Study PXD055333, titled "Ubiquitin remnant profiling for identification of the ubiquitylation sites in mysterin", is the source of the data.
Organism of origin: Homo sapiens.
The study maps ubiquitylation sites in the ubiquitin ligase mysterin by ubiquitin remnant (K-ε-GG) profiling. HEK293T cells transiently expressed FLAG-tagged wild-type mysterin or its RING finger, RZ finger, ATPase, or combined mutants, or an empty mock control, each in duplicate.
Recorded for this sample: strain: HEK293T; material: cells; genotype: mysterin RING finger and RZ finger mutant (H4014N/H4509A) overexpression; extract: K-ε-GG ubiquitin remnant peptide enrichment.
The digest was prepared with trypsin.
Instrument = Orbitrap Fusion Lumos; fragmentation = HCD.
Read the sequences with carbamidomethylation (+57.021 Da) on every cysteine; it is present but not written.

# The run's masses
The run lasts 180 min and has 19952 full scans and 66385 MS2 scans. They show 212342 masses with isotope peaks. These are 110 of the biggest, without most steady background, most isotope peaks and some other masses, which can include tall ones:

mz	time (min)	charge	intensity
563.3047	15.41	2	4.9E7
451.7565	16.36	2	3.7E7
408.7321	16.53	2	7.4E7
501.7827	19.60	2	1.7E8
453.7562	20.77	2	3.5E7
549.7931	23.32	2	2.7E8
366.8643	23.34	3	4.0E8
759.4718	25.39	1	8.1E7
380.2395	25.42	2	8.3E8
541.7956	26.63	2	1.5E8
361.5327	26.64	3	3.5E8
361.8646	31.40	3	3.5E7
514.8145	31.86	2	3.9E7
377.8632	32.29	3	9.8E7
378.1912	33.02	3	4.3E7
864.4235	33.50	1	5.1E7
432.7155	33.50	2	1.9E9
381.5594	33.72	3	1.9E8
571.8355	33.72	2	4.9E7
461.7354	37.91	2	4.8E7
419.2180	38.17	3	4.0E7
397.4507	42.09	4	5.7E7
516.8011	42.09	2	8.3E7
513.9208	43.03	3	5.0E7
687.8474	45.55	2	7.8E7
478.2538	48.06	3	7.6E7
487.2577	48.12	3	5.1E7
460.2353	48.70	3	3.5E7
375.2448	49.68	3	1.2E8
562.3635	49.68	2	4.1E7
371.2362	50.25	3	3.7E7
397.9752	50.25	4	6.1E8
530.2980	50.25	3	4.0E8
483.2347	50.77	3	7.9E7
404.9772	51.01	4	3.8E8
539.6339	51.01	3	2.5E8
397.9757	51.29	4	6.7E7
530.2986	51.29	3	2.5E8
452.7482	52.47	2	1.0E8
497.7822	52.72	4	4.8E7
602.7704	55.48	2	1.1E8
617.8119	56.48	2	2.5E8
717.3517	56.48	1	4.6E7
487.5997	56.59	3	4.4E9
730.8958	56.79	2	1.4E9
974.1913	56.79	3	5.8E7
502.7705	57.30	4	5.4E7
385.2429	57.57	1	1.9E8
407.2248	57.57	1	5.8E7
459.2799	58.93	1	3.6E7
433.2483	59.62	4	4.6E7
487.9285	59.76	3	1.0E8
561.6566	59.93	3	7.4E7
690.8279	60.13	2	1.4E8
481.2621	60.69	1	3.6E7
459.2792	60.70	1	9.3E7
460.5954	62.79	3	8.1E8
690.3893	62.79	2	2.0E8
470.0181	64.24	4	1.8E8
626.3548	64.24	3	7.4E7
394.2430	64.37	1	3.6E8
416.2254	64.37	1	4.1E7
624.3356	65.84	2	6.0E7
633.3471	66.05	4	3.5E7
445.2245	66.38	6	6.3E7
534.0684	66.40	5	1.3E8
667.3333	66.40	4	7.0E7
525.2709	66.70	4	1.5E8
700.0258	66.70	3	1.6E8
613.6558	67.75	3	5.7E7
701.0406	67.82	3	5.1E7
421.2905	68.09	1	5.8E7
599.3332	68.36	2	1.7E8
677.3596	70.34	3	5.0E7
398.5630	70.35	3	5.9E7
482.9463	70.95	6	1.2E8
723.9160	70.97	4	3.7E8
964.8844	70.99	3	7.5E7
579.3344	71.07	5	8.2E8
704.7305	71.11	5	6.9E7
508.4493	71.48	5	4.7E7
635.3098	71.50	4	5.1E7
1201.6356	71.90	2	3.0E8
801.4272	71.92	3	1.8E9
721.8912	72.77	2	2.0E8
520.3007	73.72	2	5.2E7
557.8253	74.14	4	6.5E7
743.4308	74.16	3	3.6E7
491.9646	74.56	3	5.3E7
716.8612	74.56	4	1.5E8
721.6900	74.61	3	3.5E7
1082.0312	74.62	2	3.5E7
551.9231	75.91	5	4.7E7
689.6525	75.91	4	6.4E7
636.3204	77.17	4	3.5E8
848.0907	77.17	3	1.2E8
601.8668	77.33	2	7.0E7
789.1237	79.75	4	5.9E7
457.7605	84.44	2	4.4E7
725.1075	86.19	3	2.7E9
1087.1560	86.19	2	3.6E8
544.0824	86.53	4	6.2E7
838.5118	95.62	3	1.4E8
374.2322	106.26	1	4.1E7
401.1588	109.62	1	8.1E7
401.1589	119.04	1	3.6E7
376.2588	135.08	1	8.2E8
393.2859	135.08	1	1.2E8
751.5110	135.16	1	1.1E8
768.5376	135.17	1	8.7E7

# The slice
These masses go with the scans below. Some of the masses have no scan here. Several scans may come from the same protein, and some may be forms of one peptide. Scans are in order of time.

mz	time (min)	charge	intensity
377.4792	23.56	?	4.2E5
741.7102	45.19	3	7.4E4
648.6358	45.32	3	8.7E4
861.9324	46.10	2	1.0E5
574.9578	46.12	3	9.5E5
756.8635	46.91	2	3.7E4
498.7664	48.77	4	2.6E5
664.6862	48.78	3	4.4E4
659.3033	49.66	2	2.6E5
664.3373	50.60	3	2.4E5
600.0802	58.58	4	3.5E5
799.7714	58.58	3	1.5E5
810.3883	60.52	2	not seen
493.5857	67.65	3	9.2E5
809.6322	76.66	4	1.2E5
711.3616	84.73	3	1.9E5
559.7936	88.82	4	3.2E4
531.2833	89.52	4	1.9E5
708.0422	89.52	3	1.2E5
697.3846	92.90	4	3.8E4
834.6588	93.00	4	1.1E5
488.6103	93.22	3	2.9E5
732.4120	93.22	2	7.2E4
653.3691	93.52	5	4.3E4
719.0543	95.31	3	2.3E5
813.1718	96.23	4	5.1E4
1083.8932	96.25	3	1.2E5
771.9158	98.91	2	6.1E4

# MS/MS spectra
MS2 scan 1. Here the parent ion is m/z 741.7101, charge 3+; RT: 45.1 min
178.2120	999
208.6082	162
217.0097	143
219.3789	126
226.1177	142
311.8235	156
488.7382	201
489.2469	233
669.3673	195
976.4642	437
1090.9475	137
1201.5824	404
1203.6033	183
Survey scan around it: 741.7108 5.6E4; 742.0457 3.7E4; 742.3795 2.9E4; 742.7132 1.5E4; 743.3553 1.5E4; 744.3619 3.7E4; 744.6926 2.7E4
What each peak is: int PGA at 226.1177 | y8^2 at 488.7382 | b5 at 669.3673 | y8 at 976.4642 | y11 at 1201.5824
Matches:
* K[+114.0429]IGQQPQQPGAPPQQDYTK - 60%

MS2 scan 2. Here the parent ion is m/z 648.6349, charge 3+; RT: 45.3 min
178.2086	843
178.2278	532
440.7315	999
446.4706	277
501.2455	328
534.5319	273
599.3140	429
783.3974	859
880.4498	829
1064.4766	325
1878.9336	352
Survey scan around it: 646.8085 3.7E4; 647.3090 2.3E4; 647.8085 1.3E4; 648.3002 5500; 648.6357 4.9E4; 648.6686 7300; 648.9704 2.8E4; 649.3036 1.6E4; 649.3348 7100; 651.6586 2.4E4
What each peak is: y8^2 at 440.7315 | b3-NH3 at 501.2455 | y5 at 599.3140 | y7 at 783.3974 | y8 at 880.4498
Matches:
* K[+114.0429]FQEQECPPSPEPTR - 60%

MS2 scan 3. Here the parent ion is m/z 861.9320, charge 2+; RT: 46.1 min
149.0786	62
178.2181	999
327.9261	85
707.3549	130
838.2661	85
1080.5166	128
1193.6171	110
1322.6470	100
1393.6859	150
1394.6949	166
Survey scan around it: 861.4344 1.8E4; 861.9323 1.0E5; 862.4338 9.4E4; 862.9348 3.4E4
What each peak is: y6 at 707.3549 | y9 at 1080.5166 | y11 at 1322.6470 | y12 at 1393.6859 | y12+i at 1394.6949
Matches:
* SK[+114.0429]AELMEISEDKTK - 90%

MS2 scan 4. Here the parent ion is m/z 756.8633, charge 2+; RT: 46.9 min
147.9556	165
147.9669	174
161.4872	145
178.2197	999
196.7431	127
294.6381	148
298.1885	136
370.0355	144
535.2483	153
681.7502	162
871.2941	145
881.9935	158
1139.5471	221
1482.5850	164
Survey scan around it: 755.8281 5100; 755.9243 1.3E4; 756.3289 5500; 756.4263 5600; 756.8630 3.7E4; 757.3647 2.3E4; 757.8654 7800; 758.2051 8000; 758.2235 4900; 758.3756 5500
What each peak is: y4 at 535.2483 | y9 at 1139.5471
Matches:
* K[+114.0429]MAQELYMEQK - 60%

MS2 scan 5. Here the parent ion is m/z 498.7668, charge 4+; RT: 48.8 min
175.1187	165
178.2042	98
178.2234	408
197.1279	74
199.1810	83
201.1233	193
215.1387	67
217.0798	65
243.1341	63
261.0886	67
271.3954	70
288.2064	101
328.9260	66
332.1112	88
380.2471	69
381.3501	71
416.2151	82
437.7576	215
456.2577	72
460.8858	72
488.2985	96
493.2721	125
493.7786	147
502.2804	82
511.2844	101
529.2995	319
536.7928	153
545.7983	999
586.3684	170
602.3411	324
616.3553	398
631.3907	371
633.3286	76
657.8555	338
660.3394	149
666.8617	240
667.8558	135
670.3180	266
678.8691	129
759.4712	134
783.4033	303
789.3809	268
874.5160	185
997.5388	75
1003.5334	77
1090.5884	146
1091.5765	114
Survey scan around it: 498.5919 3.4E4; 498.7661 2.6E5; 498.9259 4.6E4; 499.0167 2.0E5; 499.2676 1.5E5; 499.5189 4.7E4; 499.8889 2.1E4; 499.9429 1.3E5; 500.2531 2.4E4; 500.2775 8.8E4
What each peak is: y1 at 175.1187 | int IS at 201.1233 | int EL-CO at 215.1387 | int EL at 243.1341 | int ME at 261.0886 | y2 at 288.2064 | int SED at 332.1112 | y5^2 at 380.2471 | b4 at 416.2151 | y6^2 at 437.7576 | y7-H2O^2 at 493.2721 | y7-H2O^2+i at 493.7786 | y7^2 at 502.2804 | b5-H2O at 511.2844 | b5 at 529.2995 | y8-H2O^2 at 536.7928 | y8^2 at 545.7983 | y9^2 at 602.3411 | y4 at 631.3907 | y10-H2O^2 at 657.8555 | b6 at 660.3394 | y10^2 at 666.8617 | b7 at 789.3809 | y6 at 874.5160 | y8 at 1090.5884
Matches:
* SKAELMEISEDKTK[+114.0429]IR - 95%

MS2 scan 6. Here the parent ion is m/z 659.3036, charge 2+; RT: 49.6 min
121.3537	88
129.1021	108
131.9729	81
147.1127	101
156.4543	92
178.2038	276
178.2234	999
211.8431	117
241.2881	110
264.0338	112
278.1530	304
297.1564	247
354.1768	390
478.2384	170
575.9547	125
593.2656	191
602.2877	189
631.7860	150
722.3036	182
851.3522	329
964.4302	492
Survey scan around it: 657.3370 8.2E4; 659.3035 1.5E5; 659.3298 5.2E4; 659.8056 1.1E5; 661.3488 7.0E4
What each peak is: y1-H2O at 129.1021 | y1 at 147.1127 | y2 at 278.1530 | b2 at 354.1768 | y4 at 478.2384 | y5 at 593.2656 | y6 at 722.3036 | y7 at 851.3522 | y8 at 964.4302
Matches:
* [-17.0265]-QK[+114.0429]LEEDAEMK - 99%

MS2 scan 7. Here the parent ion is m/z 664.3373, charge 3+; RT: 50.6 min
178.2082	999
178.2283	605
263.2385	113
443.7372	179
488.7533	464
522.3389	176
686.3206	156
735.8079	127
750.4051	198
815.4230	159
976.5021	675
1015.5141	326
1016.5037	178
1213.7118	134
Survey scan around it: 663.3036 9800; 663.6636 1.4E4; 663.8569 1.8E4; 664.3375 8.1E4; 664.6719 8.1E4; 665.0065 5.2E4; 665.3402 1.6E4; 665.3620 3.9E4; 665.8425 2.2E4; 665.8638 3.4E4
What each peak is: b7^2 at 443.7372 | y8^2 at 488.7533 | y6 at 750.4051 | b6 at 815.4230 | y8 at 976.5021 | b8 at 1015.5141
Matches:
* SK[+114.0429]KVEEAEPEEFVVEK - 45%
* SKK[+114.0429]VEEAEPEEFVVEK - 40%

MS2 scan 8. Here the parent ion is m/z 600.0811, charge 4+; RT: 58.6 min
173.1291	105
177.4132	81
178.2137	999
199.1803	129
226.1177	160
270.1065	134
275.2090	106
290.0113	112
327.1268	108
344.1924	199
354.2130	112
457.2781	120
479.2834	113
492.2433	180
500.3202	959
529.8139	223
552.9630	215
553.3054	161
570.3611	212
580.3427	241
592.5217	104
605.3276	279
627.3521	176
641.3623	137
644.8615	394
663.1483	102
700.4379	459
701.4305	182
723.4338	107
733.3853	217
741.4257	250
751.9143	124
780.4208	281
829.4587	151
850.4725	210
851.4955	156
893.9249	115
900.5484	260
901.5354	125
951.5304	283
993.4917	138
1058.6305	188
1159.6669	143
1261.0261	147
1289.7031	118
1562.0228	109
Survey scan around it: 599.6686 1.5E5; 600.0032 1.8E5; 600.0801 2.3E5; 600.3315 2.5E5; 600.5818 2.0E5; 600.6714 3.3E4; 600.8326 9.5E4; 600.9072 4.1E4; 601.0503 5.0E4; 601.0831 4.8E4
What each peak is: int PQ at 226.1177 | int PGD at 270.1065 | y2 at 275.2090 | b2 at 344.1924 | int PQK at 354.2130 | b3 at 457.2781 | y4 at 500.3202 | y10^2 at 529.8139 | y16^3 at 552.9630 | b4 at 570.3611 | y11^2 at 580.3427 | y12^2 at 644.8615 | y6 at 700.4379 | b6 at 741.4257 | y14^2 at 751.9143 | y15^2 at 780.4208 | y8 at 900.5484 | b9-NH3 at 993.4917 | y10 at 1058.6305 | y11 at 1159.6669
Matches:
* TK[+114.0429]LLNGPGDVETGTSITVPQKK - 99%

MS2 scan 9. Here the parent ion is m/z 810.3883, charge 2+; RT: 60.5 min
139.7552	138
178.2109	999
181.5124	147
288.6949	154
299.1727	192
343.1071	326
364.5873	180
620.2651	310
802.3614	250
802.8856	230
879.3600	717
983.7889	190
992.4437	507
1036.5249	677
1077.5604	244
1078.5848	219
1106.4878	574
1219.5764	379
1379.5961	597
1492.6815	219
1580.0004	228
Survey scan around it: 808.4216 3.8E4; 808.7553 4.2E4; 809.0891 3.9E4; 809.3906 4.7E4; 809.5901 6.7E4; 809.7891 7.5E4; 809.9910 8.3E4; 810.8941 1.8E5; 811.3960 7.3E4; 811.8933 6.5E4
What each peak is: no assignments
Matches: unassigned

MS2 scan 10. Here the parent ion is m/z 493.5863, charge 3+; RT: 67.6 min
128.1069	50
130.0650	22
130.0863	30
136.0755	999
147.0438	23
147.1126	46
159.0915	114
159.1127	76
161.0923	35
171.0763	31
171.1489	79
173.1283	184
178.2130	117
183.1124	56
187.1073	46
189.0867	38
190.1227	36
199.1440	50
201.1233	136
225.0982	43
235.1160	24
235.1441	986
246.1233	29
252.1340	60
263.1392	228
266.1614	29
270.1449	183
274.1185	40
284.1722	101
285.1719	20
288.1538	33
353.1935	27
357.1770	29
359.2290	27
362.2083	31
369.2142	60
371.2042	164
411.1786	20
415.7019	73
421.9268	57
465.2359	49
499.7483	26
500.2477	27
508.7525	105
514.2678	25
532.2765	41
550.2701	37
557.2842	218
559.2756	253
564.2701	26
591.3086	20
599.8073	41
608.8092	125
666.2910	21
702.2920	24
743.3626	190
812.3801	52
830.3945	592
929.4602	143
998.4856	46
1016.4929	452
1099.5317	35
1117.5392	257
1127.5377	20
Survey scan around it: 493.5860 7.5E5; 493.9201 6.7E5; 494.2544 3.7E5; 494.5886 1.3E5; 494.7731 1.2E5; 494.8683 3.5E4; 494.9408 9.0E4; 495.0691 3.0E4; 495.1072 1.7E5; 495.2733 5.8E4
What each peak is: y1-NH3 at 130.0863 | imm. Y at 136.0755 | y1 at 147.1126 | imm. W at 159.0915 | int SV-CO at 159.1127 | int TS-CO at 161.0923 | int TS-H2O at 171.0763 | int VV-CO at 171.1489 | int VT-CO at 173.1283 | int VT-H2O at 183.1124 | int SV at 187.1073 | int TS at 189.0867 | int VV at 199.1440 | int VT at 201.1233 | int SH at 225.0982 | a2 at 235.1441 | int SW-CO at 246.1233 | b2 at 263.1392 | y2-H2O at 266.1614 | int VTS-H2O at 270.1449 | int SW at 274.1185 | y2 at 284.1722 | int VTS at 288.1538 | y3-H2O at 353.1935 | b3 at 362.2083 | y3 at 371.2042 | int WSH at 411.1786 | y6^2 at 415.7019 | y7^2 at 465.2359 | y8-H2O^2 at 499.7483 | y8-H2O^2+i at 500.2477 | y8^2 at 508.7525 | b5-H2O at 532.2765 | y9-H2O^2 at 550.2701 | y4 at 557.2842 | y9^2 at 559.2756 | y10-H2O^2 at 599.8073 | y10^2 at 608.8092 | y5 at 743.3626 | y6-H2O at 812.3801 | y6 at 830.3945 | y7 at 929.4602 | y8-H2O at 998.4856 | y8 at 1016.4929 | y9-H2O at 1099.5317 | y9 at 1117.5392
Matches:
* YVVTSVSWWSHK - 99%

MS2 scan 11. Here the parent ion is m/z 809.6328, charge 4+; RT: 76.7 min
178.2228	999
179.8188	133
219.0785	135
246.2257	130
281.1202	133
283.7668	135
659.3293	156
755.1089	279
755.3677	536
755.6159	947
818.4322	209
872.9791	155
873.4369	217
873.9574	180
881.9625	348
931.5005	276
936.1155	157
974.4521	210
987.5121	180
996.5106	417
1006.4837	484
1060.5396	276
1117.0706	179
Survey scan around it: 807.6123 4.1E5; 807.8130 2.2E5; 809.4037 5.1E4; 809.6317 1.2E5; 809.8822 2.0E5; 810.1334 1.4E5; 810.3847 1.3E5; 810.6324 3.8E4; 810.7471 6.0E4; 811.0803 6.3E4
What each peak is: b2 at 219.0785 | y13-NH3^2 at 873.4369 | y13^2 at 881.9625 | y14^2 at 931.5005 | y15-NH3^2 at 987.5121 | y24^3 at 1006.4837 | y16^2 at 1060.5396 | y17^2 at 1117.0706
Matches:
* MSPDEGQEELEEVQAELKK[+114.0429]KDEEFQR - 20%
* MSPDEGQEELEEVQAELK[+114.0429]KKDEEFQR - 20%
* MSPDEGQEELEEVQAELKKK[+114.0429]DEEFQR - 15%

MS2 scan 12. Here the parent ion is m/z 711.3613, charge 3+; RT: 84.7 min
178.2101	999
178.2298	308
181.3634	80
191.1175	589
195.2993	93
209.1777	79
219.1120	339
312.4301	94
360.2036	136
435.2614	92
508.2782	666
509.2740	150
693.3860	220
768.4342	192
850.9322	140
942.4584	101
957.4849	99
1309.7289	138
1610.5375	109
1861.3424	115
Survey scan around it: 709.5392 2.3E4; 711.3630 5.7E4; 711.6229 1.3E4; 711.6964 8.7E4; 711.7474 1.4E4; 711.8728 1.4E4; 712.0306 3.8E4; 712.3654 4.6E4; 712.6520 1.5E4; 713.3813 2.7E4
What each peak is: a2 at 191.1175 | b2 at 219.1120 | y4 at 508.2782 | y6 at 768.4342 | y15^2 at 957.4849 | y10 at 1309.7289
Matches:
* AFVDFNEGEIK[+114.0429]FIPTYK - 90%

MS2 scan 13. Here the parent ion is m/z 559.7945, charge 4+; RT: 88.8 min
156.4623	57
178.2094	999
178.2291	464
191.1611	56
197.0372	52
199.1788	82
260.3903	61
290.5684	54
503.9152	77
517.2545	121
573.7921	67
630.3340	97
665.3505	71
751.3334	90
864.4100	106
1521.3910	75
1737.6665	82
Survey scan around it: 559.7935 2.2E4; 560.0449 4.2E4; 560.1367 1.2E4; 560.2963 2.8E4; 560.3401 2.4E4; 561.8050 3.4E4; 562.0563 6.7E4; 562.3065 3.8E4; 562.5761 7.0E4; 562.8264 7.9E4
What each peak is: y8^2 at 517.2545 | y9^2 at 573.7921 | y10^2 at 630.3340 | b5 at 751.3334 | b6 at 864.4100
Matches:
* YK[+114.0429]ETDLLILFKDDYFAK - 90%

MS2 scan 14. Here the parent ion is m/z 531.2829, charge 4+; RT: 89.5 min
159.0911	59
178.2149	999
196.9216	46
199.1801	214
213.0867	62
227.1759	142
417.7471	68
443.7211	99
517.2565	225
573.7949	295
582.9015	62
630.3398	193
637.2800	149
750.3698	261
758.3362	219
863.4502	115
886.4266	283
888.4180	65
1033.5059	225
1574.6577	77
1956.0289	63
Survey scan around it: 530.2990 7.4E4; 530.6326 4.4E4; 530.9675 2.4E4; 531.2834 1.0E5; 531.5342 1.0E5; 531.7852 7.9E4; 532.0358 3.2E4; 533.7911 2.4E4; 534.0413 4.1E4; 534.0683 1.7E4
Against scan 13, this peptide measures about 114.05 Da lighter. Shared peaks include that scan's y8^2, y9^2 and y10^2. Moved by the same mass: that scan's b5 to 637.2800, b6 to 750.3698.
What each peak is: int LL-CO at 199.1801 | int LL at 227.1759 | y7^2 at 443.7211 | y8^2 at 517.2565 | y9^2 at 573.7949 | y10^2 at 630.3398 | b5 at 637.2800 | b6 at 750.3698 | y6 at 758.3362 | b7 at 863.4502 | y7 at 886.4266 | y8 at 1033.5059
Matches:
* YKETDLLILFKDDYFAK - 90%

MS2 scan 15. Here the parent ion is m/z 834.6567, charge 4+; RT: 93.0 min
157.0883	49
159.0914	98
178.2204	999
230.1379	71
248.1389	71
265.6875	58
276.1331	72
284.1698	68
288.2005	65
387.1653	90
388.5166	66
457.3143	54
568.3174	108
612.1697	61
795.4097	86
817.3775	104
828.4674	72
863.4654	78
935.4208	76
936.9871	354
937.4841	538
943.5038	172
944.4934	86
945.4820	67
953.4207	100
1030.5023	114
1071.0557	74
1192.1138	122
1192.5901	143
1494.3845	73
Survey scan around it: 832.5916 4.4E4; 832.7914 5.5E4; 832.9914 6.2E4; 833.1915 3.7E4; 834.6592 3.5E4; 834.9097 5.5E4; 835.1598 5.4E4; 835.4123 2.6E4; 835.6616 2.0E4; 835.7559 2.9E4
What each peak is: imm. W at 159.0914 | a2 at 248.1389 | b2 at 276.1331 | y2 at 284.1698 | b3-NH3 at 387.1653 | y5 at 568.3174 | y7 at 828.4674 | b7-H2O at 935.4208 | y16^2 at 936.9871 | y16^2+i at 937.4841 | y8 at 943.5038 | b7 at 953.4207 | y21^2 at 1192.1138
Matches:
* QFQFTDWPEQGVPK[+114.0429]SGEGFIDFIGQVHK - 90%

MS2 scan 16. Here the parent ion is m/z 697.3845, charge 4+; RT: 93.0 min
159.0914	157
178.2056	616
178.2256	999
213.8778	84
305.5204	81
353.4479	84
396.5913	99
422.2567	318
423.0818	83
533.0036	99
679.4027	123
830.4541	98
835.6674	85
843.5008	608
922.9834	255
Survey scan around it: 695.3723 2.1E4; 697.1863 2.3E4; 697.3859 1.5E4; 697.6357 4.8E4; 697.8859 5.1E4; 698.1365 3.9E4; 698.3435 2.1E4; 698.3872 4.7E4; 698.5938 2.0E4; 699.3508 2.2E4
What each peak is: imm. W at 159.0914 | y7^2 at 422.2567 | b10^2 at 679.4027 | y7 at 843.5008 | b14^2 at 922.9834
Matches:
* DKFLKEQIK[+114.0429]LDEGWVPLEIMIK - 25%
* DK[+114.0429]FLKEQIKLDEGWVPLEIMIK - 20%
* DKFLK[+114.0429]EQIKLDEGWVPLEIMIK - 15%

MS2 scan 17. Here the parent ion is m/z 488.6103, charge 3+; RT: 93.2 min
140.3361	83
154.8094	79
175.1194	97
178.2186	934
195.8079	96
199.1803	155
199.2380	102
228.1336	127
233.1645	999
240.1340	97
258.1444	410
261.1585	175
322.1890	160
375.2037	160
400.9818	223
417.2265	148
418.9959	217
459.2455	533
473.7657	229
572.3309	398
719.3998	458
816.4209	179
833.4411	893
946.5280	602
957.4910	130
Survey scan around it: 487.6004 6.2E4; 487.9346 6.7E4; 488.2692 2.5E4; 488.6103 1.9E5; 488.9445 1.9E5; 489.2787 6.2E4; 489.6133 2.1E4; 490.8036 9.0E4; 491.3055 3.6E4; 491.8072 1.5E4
What each peak is: y1 at 175.1194 | int IN at 228.1336 | a2 at 233.1645 | int LSG-H2O at 240.1340 | int LSG at 258.1444 | b2 at 261.1585 | y2 at 322.1890 | int INF at 375.2037 | y6^2 at 417.2265 | y3 at 459.2455 | y7^2 at 473.7657 | y4 at 572.3309 | y5 at 719.3998 | y6-NH3 at 816.4209 | y6 at 833.4411 | y7 at 946.5280
Matches:
* FLSGIINFIHFR - 99%

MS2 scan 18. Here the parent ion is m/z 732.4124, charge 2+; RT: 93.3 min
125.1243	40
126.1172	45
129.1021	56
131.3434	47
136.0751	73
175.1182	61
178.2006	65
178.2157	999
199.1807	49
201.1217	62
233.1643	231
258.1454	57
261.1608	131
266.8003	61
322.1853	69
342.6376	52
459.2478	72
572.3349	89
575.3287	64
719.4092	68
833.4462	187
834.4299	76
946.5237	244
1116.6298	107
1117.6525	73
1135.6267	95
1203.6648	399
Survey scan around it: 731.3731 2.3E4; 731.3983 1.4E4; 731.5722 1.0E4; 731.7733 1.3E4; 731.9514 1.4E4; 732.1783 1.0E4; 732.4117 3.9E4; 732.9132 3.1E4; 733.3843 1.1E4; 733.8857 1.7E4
The same neutral mass as scan 17, in a different charge state and at about the same time. The peaks in common include that scan's b2, y1, y2, y3, y4, y5, y6 and y7.
What each peak is: y1 at 175.1182 | int LS at 201.1217 | a2 at 233.1643 | int LSG at 258.1454 | b2 at 261.1608 | y2 at 322.1853 | y3 at 459.2478 | y4 at 572.3349 | y5 at 719.4092 | y6 at 833.4462 | y7 at 946.5237 | y9 at 1116.6298 | y10 at 1203.6648
Matches:
* FLSGIINFIHFR - 99%

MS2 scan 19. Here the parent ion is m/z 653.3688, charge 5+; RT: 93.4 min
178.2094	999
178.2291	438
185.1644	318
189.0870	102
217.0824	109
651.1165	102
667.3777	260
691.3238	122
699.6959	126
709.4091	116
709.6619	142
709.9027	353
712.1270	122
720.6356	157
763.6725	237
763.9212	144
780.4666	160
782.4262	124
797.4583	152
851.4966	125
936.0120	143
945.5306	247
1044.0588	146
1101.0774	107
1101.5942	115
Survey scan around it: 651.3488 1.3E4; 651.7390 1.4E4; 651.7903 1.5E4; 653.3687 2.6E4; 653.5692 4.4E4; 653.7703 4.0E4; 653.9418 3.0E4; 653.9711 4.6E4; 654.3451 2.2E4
What each peak is: a2 at 185.1644 | y6 at 667.3777 | y7 at 780.4666 | y8 at 851.4966 | y26^3 at 945.5306
Matches:
* VLSEPNPRPVFGICLGHQLLALAIGAKTYK - 60%

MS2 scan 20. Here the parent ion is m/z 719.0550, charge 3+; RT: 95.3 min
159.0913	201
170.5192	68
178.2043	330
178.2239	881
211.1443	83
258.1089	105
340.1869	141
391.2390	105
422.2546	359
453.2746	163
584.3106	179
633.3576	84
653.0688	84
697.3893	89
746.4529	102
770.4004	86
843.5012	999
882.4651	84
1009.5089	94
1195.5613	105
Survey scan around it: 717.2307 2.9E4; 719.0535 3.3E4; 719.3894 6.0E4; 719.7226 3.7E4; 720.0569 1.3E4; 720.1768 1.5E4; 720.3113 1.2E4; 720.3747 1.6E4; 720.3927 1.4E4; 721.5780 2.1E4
What each peak is: imm. W at 159.0913 | int PL at 211.1443 | b2 at 258.1089 | int PLE at 340.1869 | y3 at 391.2390 | y7^2 at 422.2546 | int PLEI at 453.2746 | int PLEIM at 584.3106 | y5 at 633.3576 | y6 at 746.4529 | y7 at 843.5012 | b8-H2O at 1009.5089 | b9-H2O at 1195.5613
Matches:
* EQIK[+114.0429]LDEGWVPLEIMIK - 90%

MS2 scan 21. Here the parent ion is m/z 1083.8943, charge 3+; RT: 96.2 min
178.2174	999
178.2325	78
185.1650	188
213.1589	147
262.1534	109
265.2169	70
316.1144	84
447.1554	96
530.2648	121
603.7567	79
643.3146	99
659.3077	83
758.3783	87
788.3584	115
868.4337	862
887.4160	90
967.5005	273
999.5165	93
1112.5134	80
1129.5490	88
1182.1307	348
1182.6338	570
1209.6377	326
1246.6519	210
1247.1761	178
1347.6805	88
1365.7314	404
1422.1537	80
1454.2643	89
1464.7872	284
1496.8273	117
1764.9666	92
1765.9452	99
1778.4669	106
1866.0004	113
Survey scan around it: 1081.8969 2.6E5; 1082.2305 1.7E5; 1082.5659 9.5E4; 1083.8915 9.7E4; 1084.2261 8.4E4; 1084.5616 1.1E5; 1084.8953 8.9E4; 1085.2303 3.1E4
What each peak is: a2 at 185.1650 | b2 at 213.1589 | y2 at 262.1534 | int GEE at 316.1144 | int MGEE at 447.1554 | b5 at 530.2648 | y5 at 643.3146 | b6 at 659.3077 | b7 at 758.3783 | y7 at 868.4337 | b8 at 887.4160 | y8 at 967.5005 | y22^2 at 1182.1307 | b23-H2O^2 at 1182.6338 | y9 at 1209.6377 | y23^2 at 1246.6519 | y11 at 1365.7314 | y12 at 1464.7872 | y16 at 1764.9666 | y17 at 1866.0004
Matches:
* VIMGEEVEPVGLMTGSGVVGVK[+114.0429]VPQFSFSR - 90%

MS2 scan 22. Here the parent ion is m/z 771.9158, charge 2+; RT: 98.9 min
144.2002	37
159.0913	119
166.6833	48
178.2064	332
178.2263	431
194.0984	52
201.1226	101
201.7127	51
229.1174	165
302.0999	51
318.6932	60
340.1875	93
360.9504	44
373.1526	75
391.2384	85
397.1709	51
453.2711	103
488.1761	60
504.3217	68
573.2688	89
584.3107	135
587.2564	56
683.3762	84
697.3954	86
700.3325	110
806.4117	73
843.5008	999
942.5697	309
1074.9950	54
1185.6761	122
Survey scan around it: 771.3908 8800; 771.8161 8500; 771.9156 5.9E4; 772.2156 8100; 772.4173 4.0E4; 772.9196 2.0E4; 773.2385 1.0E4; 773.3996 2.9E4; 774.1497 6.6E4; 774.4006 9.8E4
What each peak is: imm. W at 159.0913 | a2 at 201.1226 | b2 at 229.1174 | int DEG at 302.0999 | int PLE at 340.1875 | int EGW at 373.1526 | y3 at 391.2384 | b4-H2O at 397.1709 | int PLEI at 453.2711 | int DEGW at 488.1761 | y4 at 504.3217 | int PLEIM at 584.3107 | int PLEIMI at 697.3954 | b6 at 700.3325 | y7 at 843.5008 | y8 at 942.5697 | y10 at 1185.6761
Matches:
* LDEGWVPLEIMIK - 99%

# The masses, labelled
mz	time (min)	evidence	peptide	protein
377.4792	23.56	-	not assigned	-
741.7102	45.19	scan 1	K[+114.0429]IGQQPQQPGAPPQQDYTK (uncertain)	KHSRP, if the peptide is right
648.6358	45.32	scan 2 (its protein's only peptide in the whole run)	K[+114.0429]FQEQECPPSPEPTR (uncertain)	RRAS2, if the peptide is right (rests on one peptide)
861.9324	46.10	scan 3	SK[+114.0429]AELMEISEDKTK	SSB
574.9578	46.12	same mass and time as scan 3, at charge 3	SK[+114.0429]AELMEISEDKTK	SSB
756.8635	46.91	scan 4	K[+114.0429]MAQELYMEQK (uncertain)	EIF3B, if the peptide is right
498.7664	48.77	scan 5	SKAELMEISEDKTK[+114.0429]IR	SSB
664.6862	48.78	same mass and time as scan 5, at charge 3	SKAELMEISEDKTK[+114.0429]IR	SSB
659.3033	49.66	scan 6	[-17.0265]-QK[+114.0429]LEEDAEMK	SSB
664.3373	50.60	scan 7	SK[+114.0429]KVEEAEPEEFVVEK (site uncertain)	CBX3
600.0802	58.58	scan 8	TK[+114.0429]LLNGPGDVETGTSITVPQKK	TMEM165
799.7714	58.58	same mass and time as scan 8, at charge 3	TK[+114.0429]LLNGPGDVETGTSITVPQKK	TMEM165
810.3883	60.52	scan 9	not assigned	-
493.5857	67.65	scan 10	YVVTSVSWWSHK	EIF3B
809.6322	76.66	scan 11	MSPDEGQEELEEVQAELKK[+114.0429]KDEEFQR (only a guess)	TMEM165, if the peptide is right
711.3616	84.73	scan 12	AFVDFNEGEIK[+114.0429]FIPTYK	OCRL
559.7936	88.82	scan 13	YK[+114.0429]ETDLLILFKDDYFAK	SSB
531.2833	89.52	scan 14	YKETDLLILFKDDYFAK	SSB
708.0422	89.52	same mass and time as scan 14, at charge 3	YKETDLLILFKDDYFAK	SSB
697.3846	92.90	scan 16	DKFLKEQIK[+114.0429]LDEGWVPLEIMIK (only a guess)	SSB, if the peptide is right
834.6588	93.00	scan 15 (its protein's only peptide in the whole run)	QFQFTDWPEQGVPK[+114.0429]SGEGFIDFIGQVHK	PTPRS (or a close relative) (rests on one peptide)
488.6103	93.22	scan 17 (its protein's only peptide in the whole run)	FLSGIINFIHFR	NUF2 (rests on one peptide)
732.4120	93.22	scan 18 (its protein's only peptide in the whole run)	FLSGIINFIHFR	NUF2 (rests on one peptide)
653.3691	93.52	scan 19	VLSEPNPRPVFGICLGHQLLALAIGAKTYK (uncertain)	CAD, if the peptide is right
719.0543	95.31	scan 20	EQIK[+114.0429]LDEGWVPLEIMIK	SSB
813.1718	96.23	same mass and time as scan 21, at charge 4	VIMGEEVEPVGLMTGSGVVGVK[+114.0429]VPQFSFSR	CAD
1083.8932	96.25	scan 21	VIMGEEVEPVGLMTGSGVVGVK[+114.0429]VPQFSFSR	CAD
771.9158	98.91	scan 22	LDEGWVPLEIMIK	SSB

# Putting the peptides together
- Scans 3, 5, 6, 13, 14, 20 and 22: 6 peptides of Lupus La protein (SSB, P05455). These scans cover residues 38-54, 75-90, 175-191 and 215-224 of its 408 residues. Scan 16 may belong here too.